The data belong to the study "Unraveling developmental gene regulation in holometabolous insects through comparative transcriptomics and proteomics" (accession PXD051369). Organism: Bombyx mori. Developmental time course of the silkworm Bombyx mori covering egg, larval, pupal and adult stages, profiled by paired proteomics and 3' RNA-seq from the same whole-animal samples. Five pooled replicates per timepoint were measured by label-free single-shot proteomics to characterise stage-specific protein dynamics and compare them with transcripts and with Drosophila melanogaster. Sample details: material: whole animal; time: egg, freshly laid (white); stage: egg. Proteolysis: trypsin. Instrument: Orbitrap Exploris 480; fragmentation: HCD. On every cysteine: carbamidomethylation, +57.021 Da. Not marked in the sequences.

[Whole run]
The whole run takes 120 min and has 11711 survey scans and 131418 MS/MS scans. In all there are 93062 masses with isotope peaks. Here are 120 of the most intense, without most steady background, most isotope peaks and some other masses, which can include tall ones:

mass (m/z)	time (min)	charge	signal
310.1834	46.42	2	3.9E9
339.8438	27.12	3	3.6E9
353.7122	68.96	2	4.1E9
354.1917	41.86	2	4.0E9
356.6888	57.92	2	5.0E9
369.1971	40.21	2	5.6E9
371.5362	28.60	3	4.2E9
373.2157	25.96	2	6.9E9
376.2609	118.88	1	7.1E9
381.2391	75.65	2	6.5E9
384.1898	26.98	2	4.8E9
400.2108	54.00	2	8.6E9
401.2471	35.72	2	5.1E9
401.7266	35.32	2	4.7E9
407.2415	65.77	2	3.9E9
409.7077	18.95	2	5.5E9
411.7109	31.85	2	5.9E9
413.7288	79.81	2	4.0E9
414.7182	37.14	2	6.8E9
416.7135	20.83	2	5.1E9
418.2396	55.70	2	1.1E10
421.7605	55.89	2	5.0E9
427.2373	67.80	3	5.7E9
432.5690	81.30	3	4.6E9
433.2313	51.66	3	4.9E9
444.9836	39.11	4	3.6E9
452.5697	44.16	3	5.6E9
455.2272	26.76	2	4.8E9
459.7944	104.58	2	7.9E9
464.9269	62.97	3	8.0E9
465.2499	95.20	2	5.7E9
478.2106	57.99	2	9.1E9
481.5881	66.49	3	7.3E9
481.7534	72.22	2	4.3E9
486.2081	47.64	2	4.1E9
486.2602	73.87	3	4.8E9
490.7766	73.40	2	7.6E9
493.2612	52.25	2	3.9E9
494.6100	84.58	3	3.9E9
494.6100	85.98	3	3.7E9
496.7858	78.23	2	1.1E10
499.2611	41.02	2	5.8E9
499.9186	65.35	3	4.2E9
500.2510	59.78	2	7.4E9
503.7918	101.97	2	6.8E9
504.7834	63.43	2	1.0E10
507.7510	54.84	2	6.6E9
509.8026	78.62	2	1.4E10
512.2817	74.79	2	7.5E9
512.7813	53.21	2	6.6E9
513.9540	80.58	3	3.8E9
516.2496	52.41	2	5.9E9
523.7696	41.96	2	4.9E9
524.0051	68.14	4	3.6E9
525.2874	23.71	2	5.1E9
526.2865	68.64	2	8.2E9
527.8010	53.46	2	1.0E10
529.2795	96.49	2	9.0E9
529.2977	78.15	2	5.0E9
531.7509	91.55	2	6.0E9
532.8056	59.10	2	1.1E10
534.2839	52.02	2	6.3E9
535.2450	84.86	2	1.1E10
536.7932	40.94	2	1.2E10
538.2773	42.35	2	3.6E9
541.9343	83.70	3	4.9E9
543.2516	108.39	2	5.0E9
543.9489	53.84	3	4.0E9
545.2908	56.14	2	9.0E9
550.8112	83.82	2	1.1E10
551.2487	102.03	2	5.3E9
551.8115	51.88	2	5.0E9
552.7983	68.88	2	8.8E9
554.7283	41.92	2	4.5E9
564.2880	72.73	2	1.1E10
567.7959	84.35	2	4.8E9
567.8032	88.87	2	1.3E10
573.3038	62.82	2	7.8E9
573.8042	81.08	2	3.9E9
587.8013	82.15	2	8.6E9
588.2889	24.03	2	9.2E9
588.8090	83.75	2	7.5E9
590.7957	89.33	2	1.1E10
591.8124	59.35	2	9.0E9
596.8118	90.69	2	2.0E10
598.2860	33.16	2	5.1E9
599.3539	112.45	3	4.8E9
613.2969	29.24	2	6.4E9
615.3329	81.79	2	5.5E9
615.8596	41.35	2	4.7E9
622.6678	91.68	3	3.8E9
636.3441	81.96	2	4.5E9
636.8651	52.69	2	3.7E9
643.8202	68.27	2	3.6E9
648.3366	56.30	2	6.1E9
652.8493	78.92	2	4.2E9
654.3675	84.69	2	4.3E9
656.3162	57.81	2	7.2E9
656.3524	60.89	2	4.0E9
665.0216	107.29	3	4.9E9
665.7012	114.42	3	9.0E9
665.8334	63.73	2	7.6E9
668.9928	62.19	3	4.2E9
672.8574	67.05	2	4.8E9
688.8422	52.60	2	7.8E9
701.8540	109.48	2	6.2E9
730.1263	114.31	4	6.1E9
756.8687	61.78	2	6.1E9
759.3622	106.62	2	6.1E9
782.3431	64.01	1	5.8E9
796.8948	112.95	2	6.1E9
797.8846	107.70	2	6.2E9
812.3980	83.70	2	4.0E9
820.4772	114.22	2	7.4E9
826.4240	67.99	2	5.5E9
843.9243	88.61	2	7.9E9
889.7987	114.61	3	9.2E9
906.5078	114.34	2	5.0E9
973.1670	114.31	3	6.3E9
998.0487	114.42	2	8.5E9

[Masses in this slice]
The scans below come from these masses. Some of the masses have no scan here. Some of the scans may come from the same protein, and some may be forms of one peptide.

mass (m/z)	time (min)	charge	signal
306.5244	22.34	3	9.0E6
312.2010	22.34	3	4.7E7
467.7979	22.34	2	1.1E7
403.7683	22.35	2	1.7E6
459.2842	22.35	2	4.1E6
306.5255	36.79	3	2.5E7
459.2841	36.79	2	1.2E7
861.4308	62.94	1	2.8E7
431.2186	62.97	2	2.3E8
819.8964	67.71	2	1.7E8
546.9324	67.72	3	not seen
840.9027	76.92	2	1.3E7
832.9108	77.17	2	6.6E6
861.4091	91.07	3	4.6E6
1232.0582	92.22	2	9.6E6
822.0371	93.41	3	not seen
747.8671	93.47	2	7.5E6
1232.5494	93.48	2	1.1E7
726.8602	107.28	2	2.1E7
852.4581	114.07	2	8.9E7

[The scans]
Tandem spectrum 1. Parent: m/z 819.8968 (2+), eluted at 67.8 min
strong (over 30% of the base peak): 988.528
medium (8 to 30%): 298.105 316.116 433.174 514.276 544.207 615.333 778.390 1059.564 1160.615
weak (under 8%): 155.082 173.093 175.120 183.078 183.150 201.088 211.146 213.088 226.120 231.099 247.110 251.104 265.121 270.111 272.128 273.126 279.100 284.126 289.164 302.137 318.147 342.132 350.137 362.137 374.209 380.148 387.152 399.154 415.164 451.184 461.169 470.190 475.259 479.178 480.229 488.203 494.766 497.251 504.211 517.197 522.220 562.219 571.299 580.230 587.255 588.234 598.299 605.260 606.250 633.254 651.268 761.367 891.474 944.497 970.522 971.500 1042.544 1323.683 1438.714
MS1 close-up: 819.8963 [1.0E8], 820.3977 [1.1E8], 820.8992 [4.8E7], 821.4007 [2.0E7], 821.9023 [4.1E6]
What it could be: {"EADYTAPIYTPQNR": "secure, 99%"}
Protein: Chitinase-like protein EN03 (EN03, Q9GV28)
Marked peaks: 173.093 = a2; 175.120 = y1; 183.078 = b2-18; 183.150 = int PI-28; 201.088 = b2; 211.146 = int PI; 226.120 = int PQ; 247.110 = int YT-18; 251.104 = int DY-28; 265.121 = int YT; 279.100 = int DY; 289.164 = y2; 298.105 = b3-18; 316.116 = b3; 350.137 = int ADY; 362.137 = int DYT-18; 374.209 = int PIY; 380.148 = int DYT; 451.184 = a4; 461.169 = b4-18; 475.259 = int PIYT; 479.178 = b4; 494.766 = y8^2; 497.251 = y4-17; 514.276 = y4; 562.219 = b5-18; 580.230 = b5; 598.299 = y5-17; 633.254 = b6-18; 651.268 = b6; 761.367 = y6-17; 778.390 = y6; 891.474 = y7; 970.522 = y8-18; 971.500 = y8-17; 988.528 = y8; 1042.544 = y9-17; 1059.564 = y9; 1160.615 = y10; 1323.683 = y11; 1438.714 = y12

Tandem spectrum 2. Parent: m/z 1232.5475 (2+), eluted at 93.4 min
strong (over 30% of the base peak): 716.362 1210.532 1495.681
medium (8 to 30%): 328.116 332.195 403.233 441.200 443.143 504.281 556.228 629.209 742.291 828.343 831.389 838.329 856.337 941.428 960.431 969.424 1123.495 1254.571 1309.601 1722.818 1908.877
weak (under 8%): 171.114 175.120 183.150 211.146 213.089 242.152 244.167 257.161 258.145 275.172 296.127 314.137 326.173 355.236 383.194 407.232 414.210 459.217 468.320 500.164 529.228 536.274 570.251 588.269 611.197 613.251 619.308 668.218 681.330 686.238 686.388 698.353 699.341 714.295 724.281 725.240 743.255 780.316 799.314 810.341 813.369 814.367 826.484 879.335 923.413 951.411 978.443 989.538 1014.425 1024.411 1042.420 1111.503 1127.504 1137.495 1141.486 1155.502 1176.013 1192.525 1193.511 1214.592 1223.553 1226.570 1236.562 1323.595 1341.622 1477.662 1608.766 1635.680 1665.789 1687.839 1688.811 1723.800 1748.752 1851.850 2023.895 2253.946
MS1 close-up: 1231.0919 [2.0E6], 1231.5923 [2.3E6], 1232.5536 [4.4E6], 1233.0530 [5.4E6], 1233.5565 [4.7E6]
What it could be: {"LPDDN(deam)GEGGIWVSYEDPDTAGQK": "secure, 99%"}
Protein: Chitinase-like protein EN03 (EN03, Q9GV28)
Marked peaks: 171.114 = int GI; 183.150 = a2; 211.146 = b2; 213.089 = int PD; 257.161 = y2-18; 258.145 = y2-17; 275.172 = y2; 296.127 = int PDT-18; 314.137 = int PDT; 326.173 = b3; 328.116 = int PDD; 332.195 = y3; 403.233 = y4; 441.200 = b4; 443.143 = int PDDN(deam); 500.164 = int PDDN(deam)G; 504.281 = y5; 556.228 = b5; 613.251 = b6; 619.308 = y6; 629.209 = int PDDN(deam)GE; 698.353 = y7-18; 699.341 = y7-17; 714.295 = a7; 716.362 = y7; 724.281 = b7-18; 742.291 = b7; 799.314 = b8; 814.367 = y8-17; 828.343 = a9; 831.389 = y8; 838.329 = b9-18; 856.337 = b9; 941.428 = a10; 951.411 = b10-18; 960.431 = y9; 969.424 = b10; 1123.495 = y10; 1127.504 = a11; 1137.495 = b11-18; 1155.502 = b11; 1176.013 = y22^2; 1192.525 = y11-18; 1193.511 = y11-17; 1210.532 = y11; 1223.553 = precursor-18^2; 1226.570 = a12; 1236.562 = b12-18; 1254.571 = b12; 1309.601 = y12; 1323.595 = b13-18; 1477.662 = y13-18; 1495.681 = y13; 1608.766 = y14; 1665.789 = y15; 1722.818 = y16; 1748.752 = b16; 1851.850 = y17; 1908.877 = y18; 2023.895 = y19; 2253.946 = y21

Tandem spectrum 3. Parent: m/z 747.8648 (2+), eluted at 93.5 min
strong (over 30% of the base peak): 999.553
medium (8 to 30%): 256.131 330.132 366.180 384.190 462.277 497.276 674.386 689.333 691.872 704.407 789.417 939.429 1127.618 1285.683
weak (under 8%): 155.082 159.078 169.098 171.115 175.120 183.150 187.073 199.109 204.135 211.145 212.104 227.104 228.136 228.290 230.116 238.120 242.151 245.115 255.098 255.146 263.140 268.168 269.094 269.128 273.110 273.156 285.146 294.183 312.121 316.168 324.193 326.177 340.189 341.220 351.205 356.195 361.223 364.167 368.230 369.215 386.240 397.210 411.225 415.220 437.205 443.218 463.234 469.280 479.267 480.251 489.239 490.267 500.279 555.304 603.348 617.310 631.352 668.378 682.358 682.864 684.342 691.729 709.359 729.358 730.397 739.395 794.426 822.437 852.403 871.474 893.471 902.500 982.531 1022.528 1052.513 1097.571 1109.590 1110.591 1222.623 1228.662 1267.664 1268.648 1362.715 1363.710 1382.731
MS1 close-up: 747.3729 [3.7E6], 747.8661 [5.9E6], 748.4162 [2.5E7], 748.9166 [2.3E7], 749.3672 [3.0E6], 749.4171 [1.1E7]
What it could be: {"(ac)-TEGLLSYPEVCGK": "probable, 90%"}
Protein: Chitinase-like protein EN03 (EN03, Q9GV28)
Marked peaks: 204.135 = y2; 245.115 = a2; 255.098 = b2-18; 273.110 = b2; 312.121 = b3-18; 330.132 = b3; 364.167 = y3; 415.220 = a4; 443.218 = b4; 463.234 = y4; 689.333 = y6; 852.403 = y7; 939.429 = y8; 1052.513 = y9; 1222.623 = y11

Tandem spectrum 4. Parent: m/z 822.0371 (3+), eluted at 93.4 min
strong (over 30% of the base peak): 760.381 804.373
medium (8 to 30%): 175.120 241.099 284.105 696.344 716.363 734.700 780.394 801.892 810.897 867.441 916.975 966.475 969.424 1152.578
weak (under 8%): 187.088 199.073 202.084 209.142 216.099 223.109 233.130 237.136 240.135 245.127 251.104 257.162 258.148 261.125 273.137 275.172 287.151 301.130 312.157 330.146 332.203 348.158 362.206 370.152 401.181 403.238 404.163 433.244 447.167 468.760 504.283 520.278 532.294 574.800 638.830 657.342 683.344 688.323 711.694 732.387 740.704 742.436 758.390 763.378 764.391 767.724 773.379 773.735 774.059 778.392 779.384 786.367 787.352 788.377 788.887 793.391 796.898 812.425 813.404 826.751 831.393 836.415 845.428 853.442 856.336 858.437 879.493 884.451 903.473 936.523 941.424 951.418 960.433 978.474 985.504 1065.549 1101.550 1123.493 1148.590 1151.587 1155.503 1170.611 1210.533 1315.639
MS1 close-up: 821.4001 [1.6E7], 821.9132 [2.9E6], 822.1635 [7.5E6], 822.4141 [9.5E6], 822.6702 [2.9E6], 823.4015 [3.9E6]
Same neutral mass as scan 2, at another charge and at about the same time. The peaks in common include that scan's y2, y4, y5, y7, y8, y9, y10 and y11.
What it could be: {"LPDDN(deam)GEGGIWVSYEDPDTAGQK": "favoured, 80%"}
Protein: Chitinase-like protein EN03 (EN03, Q9GV28), if the peptide is right
Marked peaks: 257.162 = y2-18; 258.148 = y2-17; 275.172 = y2; 403.238 = y4; 504.283 = y5; 716.363 = y7; 831.393 = y8; 856.336 = b9; 941.424 = a10; 951.418 = b10-18; 960.433 = y9; 969.424 = b10; 1123.493 = y10; 1155.503 = b11; 1210.533 = y11

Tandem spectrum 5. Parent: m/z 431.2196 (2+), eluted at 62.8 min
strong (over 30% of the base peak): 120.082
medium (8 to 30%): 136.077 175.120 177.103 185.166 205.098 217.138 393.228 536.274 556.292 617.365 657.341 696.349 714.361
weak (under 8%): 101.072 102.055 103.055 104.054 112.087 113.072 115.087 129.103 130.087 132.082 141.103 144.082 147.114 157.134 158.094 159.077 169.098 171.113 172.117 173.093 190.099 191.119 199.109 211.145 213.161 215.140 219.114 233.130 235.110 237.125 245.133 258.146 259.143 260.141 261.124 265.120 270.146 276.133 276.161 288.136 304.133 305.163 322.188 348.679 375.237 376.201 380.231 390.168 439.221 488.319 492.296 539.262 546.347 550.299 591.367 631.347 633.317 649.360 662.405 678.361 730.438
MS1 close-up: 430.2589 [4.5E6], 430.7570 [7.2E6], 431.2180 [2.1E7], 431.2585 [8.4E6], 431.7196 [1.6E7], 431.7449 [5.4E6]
What it could be: {"FGTYAFR": "secure, 99%"}
Protein: Chitinase-like protein EN03 (EN03, Q9GV28)
Marked peaks: 112.087 = Imm-R-17; 120.082 = Imm-F; 136.077 = Imm-Y; 158.094 = y1-17; 159.077 = int GT; 175.120 = y1; 177.103 = a2; 191.119 = int AF-28; 205.098 = b2; 219.114 = int AF; 235.110 = int YA; 237.125 = int TY-28; 265.120 = int TY; 288.136 = b3-18; 305.163 = y2-17; 322.188 = y2; 348.679 = y6-18^2; 376.201 = y3-17; 393.228 = y3; 539.262 = y4-17; 556.292 = y4; 657.341 = y5; 696.349 = y6-18; 714.361 = y6

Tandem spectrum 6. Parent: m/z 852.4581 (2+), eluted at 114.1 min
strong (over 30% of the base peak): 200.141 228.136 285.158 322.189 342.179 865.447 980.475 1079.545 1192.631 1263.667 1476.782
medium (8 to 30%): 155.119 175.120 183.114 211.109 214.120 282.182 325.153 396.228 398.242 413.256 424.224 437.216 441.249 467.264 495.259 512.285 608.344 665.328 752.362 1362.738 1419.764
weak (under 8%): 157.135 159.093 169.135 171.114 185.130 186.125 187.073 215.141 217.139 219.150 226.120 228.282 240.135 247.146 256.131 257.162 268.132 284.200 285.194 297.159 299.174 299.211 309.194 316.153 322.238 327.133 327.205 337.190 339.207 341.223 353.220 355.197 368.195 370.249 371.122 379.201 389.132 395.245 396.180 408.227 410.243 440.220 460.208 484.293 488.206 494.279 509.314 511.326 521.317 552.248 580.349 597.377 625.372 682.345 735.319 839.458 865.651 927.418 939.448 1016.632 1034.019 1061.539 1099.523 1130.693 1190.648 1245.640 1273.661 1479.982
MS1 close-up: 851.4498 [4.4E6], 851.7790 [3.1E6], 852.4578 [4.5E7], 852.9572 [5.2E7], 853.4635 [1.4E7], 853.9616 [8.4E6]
What it could be: {"NLGGVAIVDLSLDDFR": "secure, 99%"}
Protein: Chitinase-like protein EN03 (EN03, Q9GV28)
Marked peaks: 157.135 = int AI-28; 171.114 = int LG; 175.120 = y1; 185.130 = int AI; 200.141 = a2; 211.109 = b2-17; 214.120 = int GGV; 228.136 = b2; 257.162 = a3; 268.132 = b3-17; 284.200 = int VAI; 285.158 = b3; 316.153 = int DLS; 322.189 = y2; 325.153 = b4-17; 327.205 = int LGGV; 341.223 = int GVAI; 342.179 = b4; 413.256 = a5; 424.224 = b5-17; 437.216 = y3; 441.249 = b5; 484.293 = a6; 494.279 = b6-18; 495.259 = b6-17; 512.285 = b6; 552.248 = y4; 597.377 = a7; 608.344 = b7-17; 625.372 = b7; 665.328 = y5; 752.362 = y6; 865.447 = y7; 980.475 = y8; 1061.539 = y9-18; 1079.545 = y9; 1192.631 = y10; 1263.667 = y11; 1362.738 = y12; 1419.764 = y13; 1476.782 = y14

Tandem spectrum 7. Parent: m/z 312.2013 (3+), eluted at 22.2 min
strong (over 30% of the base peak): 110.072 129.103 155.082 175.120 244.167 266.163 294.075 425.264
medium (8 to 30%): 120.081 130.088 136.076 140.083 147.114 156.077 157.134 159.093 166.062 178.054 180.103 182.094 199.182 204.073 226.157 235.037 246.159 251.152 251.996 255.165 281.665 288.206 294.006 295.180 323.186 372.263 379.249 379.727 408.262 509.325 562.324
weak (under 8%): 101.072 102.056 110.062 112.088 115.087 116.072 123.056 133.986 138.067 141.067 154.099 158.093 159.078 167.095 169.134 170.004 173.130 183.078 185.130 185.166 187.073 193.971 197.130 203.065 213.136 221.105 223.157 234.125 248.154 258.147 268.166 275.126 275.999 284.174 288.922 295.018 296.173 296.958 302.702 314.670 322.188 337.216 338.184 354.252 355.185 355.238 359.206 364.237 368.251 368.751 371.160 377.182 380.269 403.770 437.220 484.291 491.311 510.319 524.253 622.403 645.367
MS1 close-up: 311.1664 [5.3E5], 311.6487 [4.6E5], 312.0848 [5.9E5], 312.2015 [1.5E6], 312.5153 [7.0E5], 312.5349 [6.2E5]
What it could be: {"QALIHKPK": "secure, 99%"}
Protein: Chitinase-like protein EN03 (EN03, Q9GV28)
Marked peaks: 101.072 = a1; 110.072 = Imm-H; 129.103 = y1-18; 130.088 = y1-17; 147.114 = y1; 182.094 = b2-18; 183.078 = b2-17; 226.157 = y2-18; 244.167 = y2; 255.165 = y4^2; 295.180 = b3-18; 337.216 = b6-18^2; 354.252 = y3-18; 355.238 = y3-17; 364.237 = int LIH; 368.251 = y6^2; 372.263 = y3; 379.249 = int IHK; 403.770 = y7^2; 408.262 = b4-18; 491.311 = y4-18; 509.325 = y4; 622.403 = y5

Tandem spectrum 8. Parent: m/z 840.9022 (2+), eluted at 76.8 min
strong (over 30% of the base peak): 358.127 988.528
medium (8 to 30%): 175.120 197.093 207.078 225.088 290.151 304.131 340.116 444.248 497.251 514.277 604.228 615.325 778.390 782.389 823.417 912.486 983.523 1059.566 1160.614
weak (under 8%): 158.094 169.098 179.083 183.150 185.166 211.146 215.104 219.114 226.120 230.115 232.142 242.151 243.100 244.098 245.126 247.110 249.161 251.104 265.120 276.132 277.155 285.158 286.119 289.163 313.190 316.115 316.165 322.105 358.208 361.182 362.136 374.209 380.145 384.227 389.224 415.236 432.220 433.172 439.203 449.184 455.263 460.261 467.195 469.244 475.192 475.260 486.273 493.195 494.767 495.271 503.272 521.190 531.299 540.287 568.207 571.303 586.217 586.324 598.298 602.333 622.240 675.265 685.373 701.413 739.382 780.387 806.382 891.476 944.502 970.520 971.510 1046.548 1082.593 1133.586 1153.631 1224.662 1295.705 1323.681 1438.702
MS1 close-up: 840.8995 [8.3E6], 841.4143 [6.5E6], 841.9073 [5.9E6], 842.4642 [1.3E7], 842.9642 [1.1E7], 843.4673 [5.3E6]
Compared with scan 1, this peptide measures about 42.01 Da heavier. Recurring here: scan 1's y6, y7, y8, y8^2, y9, y10, y11 and y12. Shifted by that mass: that scan's b2 to 243.100, b3 to 358.127, b4 to 521.190, b5 to 622.240.
What it could be: {"(ac)-EADYTAPIYTPQNR": "probable, 85%"}
Protein: Chitinase-like protein EN03 (EN03, Q9GV28)
Marked peaks: 158.094 = y1-17; 169.098 = int AP; 175.120 = y1; 183.150 = int PI-28; 211.146 = int PI; 215.104 = a2; 225.088 = b2-18; 226.120 = int PQ; 243.100 = b2; 247.110 = int YT-18; 249.161 = int IY-28; 265.120 = int YT; 277.155 = int IY; 289.163 = y2; 340.116 = b3-18; 358.127 = b3; 362.136 = int DYT-18; 374.209 = int PIY; 380.145 = int DYT; 475.260 = int PIYT; 493.195 = a4; 494.767 = y8^2; 495.271 = y8^2 iso1; 497.251 = y4-17; 514.277 = y4; 521.190 = b4; 598.298 = y5-17; 604.228 = b5-18; 615.325 = y5; 622.240 = b5; 675.265 = b6-18; 778.390 = y6; 891.476 = y7; 970.520 = y8-18; 988.528 = y8; 1059.566 = y9; 1160.614 = y10; 1323.681 = y11; 1438.702 = y12

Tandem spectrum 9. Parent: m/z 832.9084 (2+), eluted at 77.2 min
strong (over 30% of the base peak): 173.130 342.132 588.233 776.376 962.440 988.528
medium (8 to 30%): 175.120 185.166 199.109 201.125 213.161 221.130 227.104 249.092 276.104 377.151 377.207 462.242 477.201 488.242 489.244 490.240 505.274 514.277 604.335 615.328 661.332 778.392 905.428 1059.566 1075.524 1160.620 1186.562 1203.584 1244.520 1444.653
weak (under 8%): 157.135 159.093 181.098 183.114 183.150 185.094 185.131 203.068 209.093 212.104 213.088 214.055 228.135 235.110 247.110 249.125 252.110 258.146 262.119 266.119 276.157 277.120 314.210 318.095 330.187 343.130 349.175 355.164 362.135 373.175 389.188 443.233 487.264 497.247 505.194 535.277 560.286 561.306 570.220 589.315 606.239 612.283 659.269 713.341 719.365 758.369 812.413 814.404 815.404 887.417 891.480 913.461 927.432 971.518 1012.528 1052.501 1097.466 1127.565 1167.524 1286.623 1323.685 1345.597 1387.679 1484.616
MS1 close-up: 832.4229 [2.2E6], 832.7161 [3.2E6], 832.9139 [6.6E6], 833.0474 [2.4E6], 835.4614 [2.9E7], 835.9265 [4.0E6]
Against scan 1, the neutral mass is about 26.02 Da heavier. Recurring here: scan 1's y1, y4, y6, y7, y8, y9, y10 and y11. Moved by the same mass: that scan's b2 to 227.104, b3 to 342.132, b4 to 505.194, b5 to 606.239.
What it could be: {"(+26)-EADYTAPIYTPQNR": "probable, 90%"}
Protein: Chitinase-like protein EN03 (EN03, Q9GV28)
Marked peaks: 175.120 = y1; 199.109 = a2; 209.093 = b2-18; 227.104 = b2; 342.132 = b3; 477.201 = a4; 497.247 = y4-17; 505.194 = b4; 514.277 = y4; 588.233 = b5-18; 606.239 = b5; 615.328 = y5; 659.269 = b6-18; 778.392 = y6; 887.417 = b8; 891.480 = y7; 971.518 = y8-17; 988.528 = y8; 1059.566 = y9; 1160.620 = y10; 1323.685 = y11

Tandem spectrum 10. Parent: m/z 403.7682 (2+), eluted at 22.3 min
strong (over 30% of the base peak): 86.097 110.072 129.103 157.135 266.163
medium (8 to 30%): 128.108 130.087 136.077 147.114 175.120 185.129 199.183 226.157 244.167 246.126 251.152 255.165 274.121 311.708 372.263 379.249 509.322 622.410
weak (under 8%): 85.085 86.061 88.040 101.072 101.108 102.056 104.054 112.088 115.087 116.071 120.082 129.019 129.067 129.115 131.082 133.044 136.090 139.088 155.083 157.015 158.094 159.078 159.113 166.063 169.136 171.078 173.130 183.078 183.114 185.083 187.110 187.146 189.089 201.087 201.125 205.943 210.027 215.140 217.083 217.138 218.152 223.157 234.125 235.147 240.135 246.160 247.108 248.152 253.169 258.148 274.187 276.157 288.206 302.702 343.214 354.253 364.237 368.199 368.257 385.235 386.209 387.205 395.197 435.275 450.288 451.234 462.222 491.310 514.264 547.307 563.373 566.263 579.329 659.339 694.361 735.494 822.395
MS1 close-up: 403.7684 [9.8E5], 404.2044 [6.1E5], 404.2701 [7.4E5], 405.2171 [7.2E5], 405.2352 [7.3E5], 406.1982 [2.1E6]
Relative to scan 7, this peptide measures about 128.06 Da lighter. The two peak together, so the shorter may have broken off the longer in the ion source. The peaks in common include scan 7's y1, y2, y3, y4, y4^2 and y5.
What it could be: {"ALIHKPK": "secure, 99%"}
Protein: Chitinase-like protein EN03 (EN03, Q9GV28)
Marked peaks: 86.097 = Imm-L/I; 101.108 = Imm-K; 110.072 = Imm-H; 129.103 = y1-18; 130.087 = y1-17; 147.114 = y1; 157.135 = a2; 185.129 = b2; 223.157 = int IH-28; 226.157 = y2-18; 244.167 = y2; 251.152 = int IH; 255.165 = y4^2; 266.163 = int HK; 311.708 = y5^2; 354.253 = y3-18; 364.237 = int LIH; 372.263 = y3; 379.249 = int IHK; 435.275 = b4; 491.310 = y4-18; 509.322 = y4; 563.373 = b5; 622.410 = y5; 735.494 = y6

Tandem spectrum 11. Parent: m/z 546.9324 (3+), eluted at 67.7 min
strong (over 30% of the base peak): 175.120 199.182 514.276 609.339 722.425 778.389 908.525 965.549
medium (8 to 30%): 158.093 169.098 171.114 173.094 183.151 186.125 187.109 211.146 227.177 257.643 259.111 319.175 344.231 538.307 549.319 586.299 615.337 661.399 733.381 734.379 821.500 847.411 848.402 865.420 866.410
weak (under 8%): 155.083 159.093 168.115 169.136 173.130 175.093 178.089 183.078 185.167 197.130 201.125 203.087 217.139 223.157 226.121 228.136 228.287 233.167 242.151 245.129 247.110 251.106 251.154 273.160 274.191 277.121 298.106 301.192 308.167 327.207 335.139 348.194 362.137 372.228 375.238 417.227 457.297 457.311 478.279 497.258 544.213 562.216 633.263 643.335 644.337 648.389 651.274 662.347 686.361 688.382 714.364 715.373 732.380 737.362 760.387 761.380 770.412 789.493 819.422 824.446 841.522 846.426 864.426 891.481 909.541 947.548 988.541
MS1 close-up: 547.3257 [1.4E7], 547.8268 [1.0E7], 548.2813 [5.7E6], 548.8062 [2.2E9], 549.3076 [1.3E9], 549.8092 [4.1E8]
Same neutral mass as scan 1, at another charge and at about the same time. Shared peaks include scan 1's b6, y1, y4, y6, y7 and y8.
What it could be: {"EADYTAPIYTPQNR": "secure, 99%"}
Protein: Chitinase-like protein EN03 (EN03, Q9GV28)
Marked peaks: 158.093 = y1-17; 173.094 = a2; 175.120 = y1; 183.078 = b2-18; 257.643 = y4^2; 298.106 = b3-18; 308.167 = y5^2; 417.227 = y3; 497.258 = y4-17; 514.276 = y4; 562.216 = b5-18; 615.337 = y5; 633.263 = b6-18; 651.274 = b6; 662.347 = y11^2; 760.387 = y6-18; 778.389 = y6; 891.481 = y7; 988.541 = y8

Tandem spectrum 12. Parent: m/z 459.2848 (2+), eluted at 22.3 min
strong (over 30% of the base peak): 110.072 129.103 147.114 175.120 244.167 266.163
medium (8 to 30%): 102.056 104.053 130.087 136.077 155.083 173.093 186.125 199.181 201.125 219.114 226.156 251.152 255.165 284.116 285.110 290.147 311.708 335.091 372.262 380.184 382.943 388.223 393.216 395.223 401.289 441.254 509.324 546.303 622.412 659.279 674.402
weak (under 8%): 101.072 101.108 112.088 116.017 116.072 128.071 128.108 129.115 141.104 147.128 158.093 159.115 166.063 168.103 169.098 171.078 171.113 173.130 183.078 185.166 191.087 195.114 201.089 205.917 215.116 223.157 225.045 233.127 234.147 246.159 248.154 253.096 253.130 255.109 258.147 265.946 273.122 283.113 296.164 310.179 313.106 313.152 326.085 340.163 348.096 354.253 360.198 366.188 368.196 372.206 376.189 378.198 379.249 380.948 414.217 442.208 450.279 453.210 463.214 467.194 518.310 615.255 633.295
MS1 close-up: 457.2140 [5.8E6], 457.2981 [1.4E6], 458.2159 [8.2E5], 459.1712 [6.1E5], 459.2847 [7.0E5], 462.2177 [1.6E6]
Compared with scan 7, the neutral mass is about 17.03 Da lighter. Recurring here: scan 7's y1, y2, y3, y4, y4^2 and y5.
What it could be: {"(pyro)-QALIHKPK": "secure, 99%"}
Protein: Chitinase-like protein EN03 (EN03, Q9GV28)
Marked peaks: 101.072 = Imm-Q; 101.108 = Imm-K; 110.072 = Imm-H; 129.103 = y1-18; 130.087 = y1-17; 147.114 = y1; 155.083 = a2; 183.078 = b2; 226.156 = y2-18; 244.167 = y2; 255.165 = y4^2; 296.164 = b3; 311.708 = y5^2; 354.253 = y3-18; 372.262 = y3; 379.249 = int IHK; 450.279 = precursor-18^2; 509.324 = y4; 518.310 = a5; 546.303 = b5; 622.412 = y5; 674.402 = b6

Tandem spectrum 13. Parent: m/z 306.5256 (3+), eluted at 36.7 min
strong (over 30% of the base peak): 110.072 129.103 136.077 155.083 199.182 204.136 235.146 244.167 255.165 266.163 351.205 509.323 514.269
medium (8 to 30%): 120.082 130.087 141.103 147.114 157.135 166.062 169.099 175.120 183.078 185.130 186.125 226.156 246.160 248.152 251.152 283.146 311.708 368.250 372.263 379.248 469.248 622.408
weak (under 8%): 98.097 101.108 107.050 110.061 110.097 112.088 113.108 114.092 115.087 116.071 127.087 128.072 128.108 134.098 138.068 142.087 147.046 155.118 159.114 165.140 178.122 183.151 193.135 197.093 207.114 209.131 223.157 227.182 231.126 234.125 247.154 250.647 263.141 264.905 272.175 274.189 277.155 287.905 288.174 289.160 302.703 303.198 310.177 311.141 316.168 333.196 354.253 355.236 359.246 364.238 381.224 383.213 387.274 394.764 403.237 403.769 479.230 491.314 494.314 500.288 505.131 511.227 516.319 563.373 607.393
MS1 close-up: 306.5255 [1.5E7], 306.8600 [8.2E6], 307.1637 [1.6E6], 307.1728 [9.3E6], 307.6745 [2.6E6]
Same neutral mass as scan 12, at another charge, but 14 min later. The peaks in common include that scan's b2, y1, y2, y3, y4, y4^2, y5 and y5^2.
What it could be: {"(pyro)-QALIHKPK": "secure, 99%"}
Protein: Chitinase-like protein EN03 (EN03, Q9GV28)
Marked peaks: 101.108 = Imm-K; 110.072 = Imm-H; 129.103 = y1-18; 130.087 = y1-17; 147.114 = y1; 155.083 = a2; 178.122 = y3-17^2; 183.078 = b2; 226.156 = y2-18; 244.167 = y2; 255.165 = y4^2; 303.198 = y5-17^2; 311.708 = y5^2; 354.253 = y3-18; 355.236 = y3-17; 364.238 = int LIH; 368.250 = y6^2; 372.263 = y3; 379.248 = int IHK; 403.769 = y7^2; 491.314 = y4-18; 509.323 = y4; 622.408 = y5

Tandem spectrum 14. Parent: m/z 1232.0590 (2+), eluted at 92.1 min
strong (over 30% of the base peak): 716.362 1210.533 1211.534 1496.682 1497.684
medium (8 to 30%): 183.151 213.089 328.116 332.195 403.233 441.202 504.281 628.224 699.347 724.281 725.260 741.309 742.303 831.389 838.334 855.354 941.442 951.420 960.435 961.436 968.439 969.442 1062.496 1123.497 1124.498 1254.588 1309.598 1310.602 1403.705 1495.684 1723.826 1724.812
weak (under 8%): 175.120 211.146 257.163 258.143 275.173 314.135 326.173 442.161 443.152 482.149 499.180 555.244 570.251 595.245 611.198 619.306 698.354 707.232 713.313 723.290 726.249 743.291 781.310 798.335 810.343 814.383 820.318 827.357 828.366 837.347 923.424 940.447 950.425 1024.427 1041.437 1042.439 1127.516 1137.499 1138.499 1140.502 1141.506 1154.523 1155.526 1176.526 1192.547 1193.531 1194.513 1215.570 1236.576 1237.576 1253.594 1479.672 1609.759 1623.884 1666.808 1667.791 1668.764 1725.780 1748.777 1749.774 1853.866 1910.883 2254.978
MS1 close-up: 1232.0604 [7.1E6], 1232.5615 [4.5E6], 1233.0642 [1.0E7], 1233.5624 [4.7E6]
Against scan 2, this peptide measures about 0.98 Da lighter. Shared peaks include that scan's y6, y7, y8, y9, y10, y11, y12 and y13. Moved by the same mass: that scan's b5 to 555.244, b7 to 741.309, b8 to 798.335, b9 to 855.354, b10 to 968.439.
What it could be: {"LPDDNGEGGIWVSYEDPDTAGQK": "secure, 99%"}
Protein: Chitinase-like protein EN03 (EN03, Q9GV28)
Marked peaks: 183.151 = a2; 211.146 = b2; 213.089 = int PD; 257.163 = y2-18; 258.143 = y2-17; 275.173 = y2; 314.135 = int PDT; 326.173 = b3; 328.116 = int PDD; 332.195 = y3; 403.233 = y4; 441.202 = b4; 442.161 = int PDDN; 499.180 = int PDDNG; 504.281 = y5; 555.244 = b5; 570.251 = int PDTAGQ; 595.245 = b6-17; 619.306 = y6; 628.224 = int PDDNGE; 698.354 = y7-18; 713.313 = a7; 716.362 = y7; 724.281 = b7-17; 741.309 = b7; 781.310 = b8-17; 798.335 = b8; 827.357 = a9; 828.366 = a9 iso1; 831.389 = y8; 837.347 = b9-18; 838.334 = b9-17; 855.354 = b9; 940.447 = a10; 950.425 = b10-18; 951.420 = b10-17; 960.435 = y9; 961.436 = y9 iso1; 968.439 = b10; 969.442 = b10 iso1; 1123.497 = y10; 1124.498 = y10 iso1; 1137.499 = b11-17; 1138.499 = b11-17 iso1; 1154.523 = b11; 1155.526 = b11 iso1; 1210.533 = y11; 1253.594 = b12; 1309.598 = y12; 1495.684 = y13

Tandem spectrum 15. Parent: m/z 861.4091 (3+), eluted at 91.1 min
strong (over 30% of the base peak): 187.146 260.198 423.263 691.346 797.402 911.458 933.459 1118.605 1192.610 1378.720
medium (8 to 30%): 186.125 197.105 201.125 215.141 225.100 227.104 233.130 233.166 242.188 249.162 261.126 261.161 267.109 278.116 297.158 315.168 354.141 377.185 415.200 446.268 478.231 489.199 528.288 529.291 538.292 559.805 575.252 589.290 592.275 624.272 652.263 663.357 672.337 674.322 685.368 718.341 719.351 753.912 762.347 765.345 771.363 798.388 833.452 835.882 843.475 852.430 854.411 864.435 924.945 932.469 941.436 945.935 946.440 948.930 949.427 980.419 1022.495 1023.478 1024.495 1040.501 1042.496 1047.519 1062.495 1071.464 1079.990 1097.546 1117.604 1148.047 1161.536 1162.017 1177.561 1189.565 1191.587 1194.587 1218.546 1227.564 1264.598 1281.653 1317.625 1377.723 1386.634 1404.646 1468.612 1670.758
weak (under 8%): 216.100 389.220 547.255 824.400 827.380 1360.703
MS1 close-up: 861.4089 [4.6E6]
What it could be: unidentified

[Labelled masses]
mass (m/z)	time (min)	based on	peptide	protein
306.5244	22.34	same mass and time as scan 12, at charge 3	(pyro)-QALIHKPK	EN03
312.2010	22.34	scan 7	QALIHKPK	EN03
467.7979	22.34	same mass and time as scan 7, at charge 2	QALIHKPK	EN03
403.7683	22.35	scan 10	ALIHKPK	EN03
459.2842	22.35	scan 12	(pyro)-QALIHKPK	EN03
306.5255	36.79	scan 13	(pyro)-QALIHKPK	EN03
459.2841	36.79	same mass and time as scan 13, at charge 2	(pyro)-QALIHKPK	EN03
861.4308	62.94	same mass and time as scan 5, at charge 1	FGTYAFR	EN03
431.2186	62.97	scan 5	FGTYAFR	EN03
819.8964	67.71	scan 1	EADYTAPIYTPQNR	EN03
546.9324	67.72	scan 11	EADYTAPIYTPQNR	EN03
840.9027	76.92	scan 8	(ac)-EADYTAPIYTPQNR	EN03
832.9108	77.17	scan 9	(+26)-EADYTAPIYTPQNR	EN03
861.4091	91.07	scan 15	not assigned	-
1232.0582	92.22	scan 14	LPDDNGEGGIWVSYEDPDTAGQK	EN03
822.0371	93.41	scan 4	LPDDN(deam)GEGGIWVSYEDPDTAGQK (uncertain)	EN03, if the peptide is right
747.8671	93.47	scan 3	(ac)-TEGLLSYPEVCGK	EN03
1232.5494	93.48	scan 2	LPDDN(deam)GEGGIWVSYEDPDTAGQK	EN03
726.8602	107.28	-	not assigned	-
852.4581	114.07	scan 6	NLGGVAIVDLSLDDFR	EN03

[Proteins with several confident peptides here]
- Scans 1, 2, 3, 5, 6, 7, 8, 9, 10, 11, 12, 13 and 14: 7 peptides of Chitinase-like protein EN03 (EN03, Q9GV28). These scans cover residues 201-208, 253-266, 327-339, 363-392 and 400-415 of its 433 residues. Scan 4 may belong here too.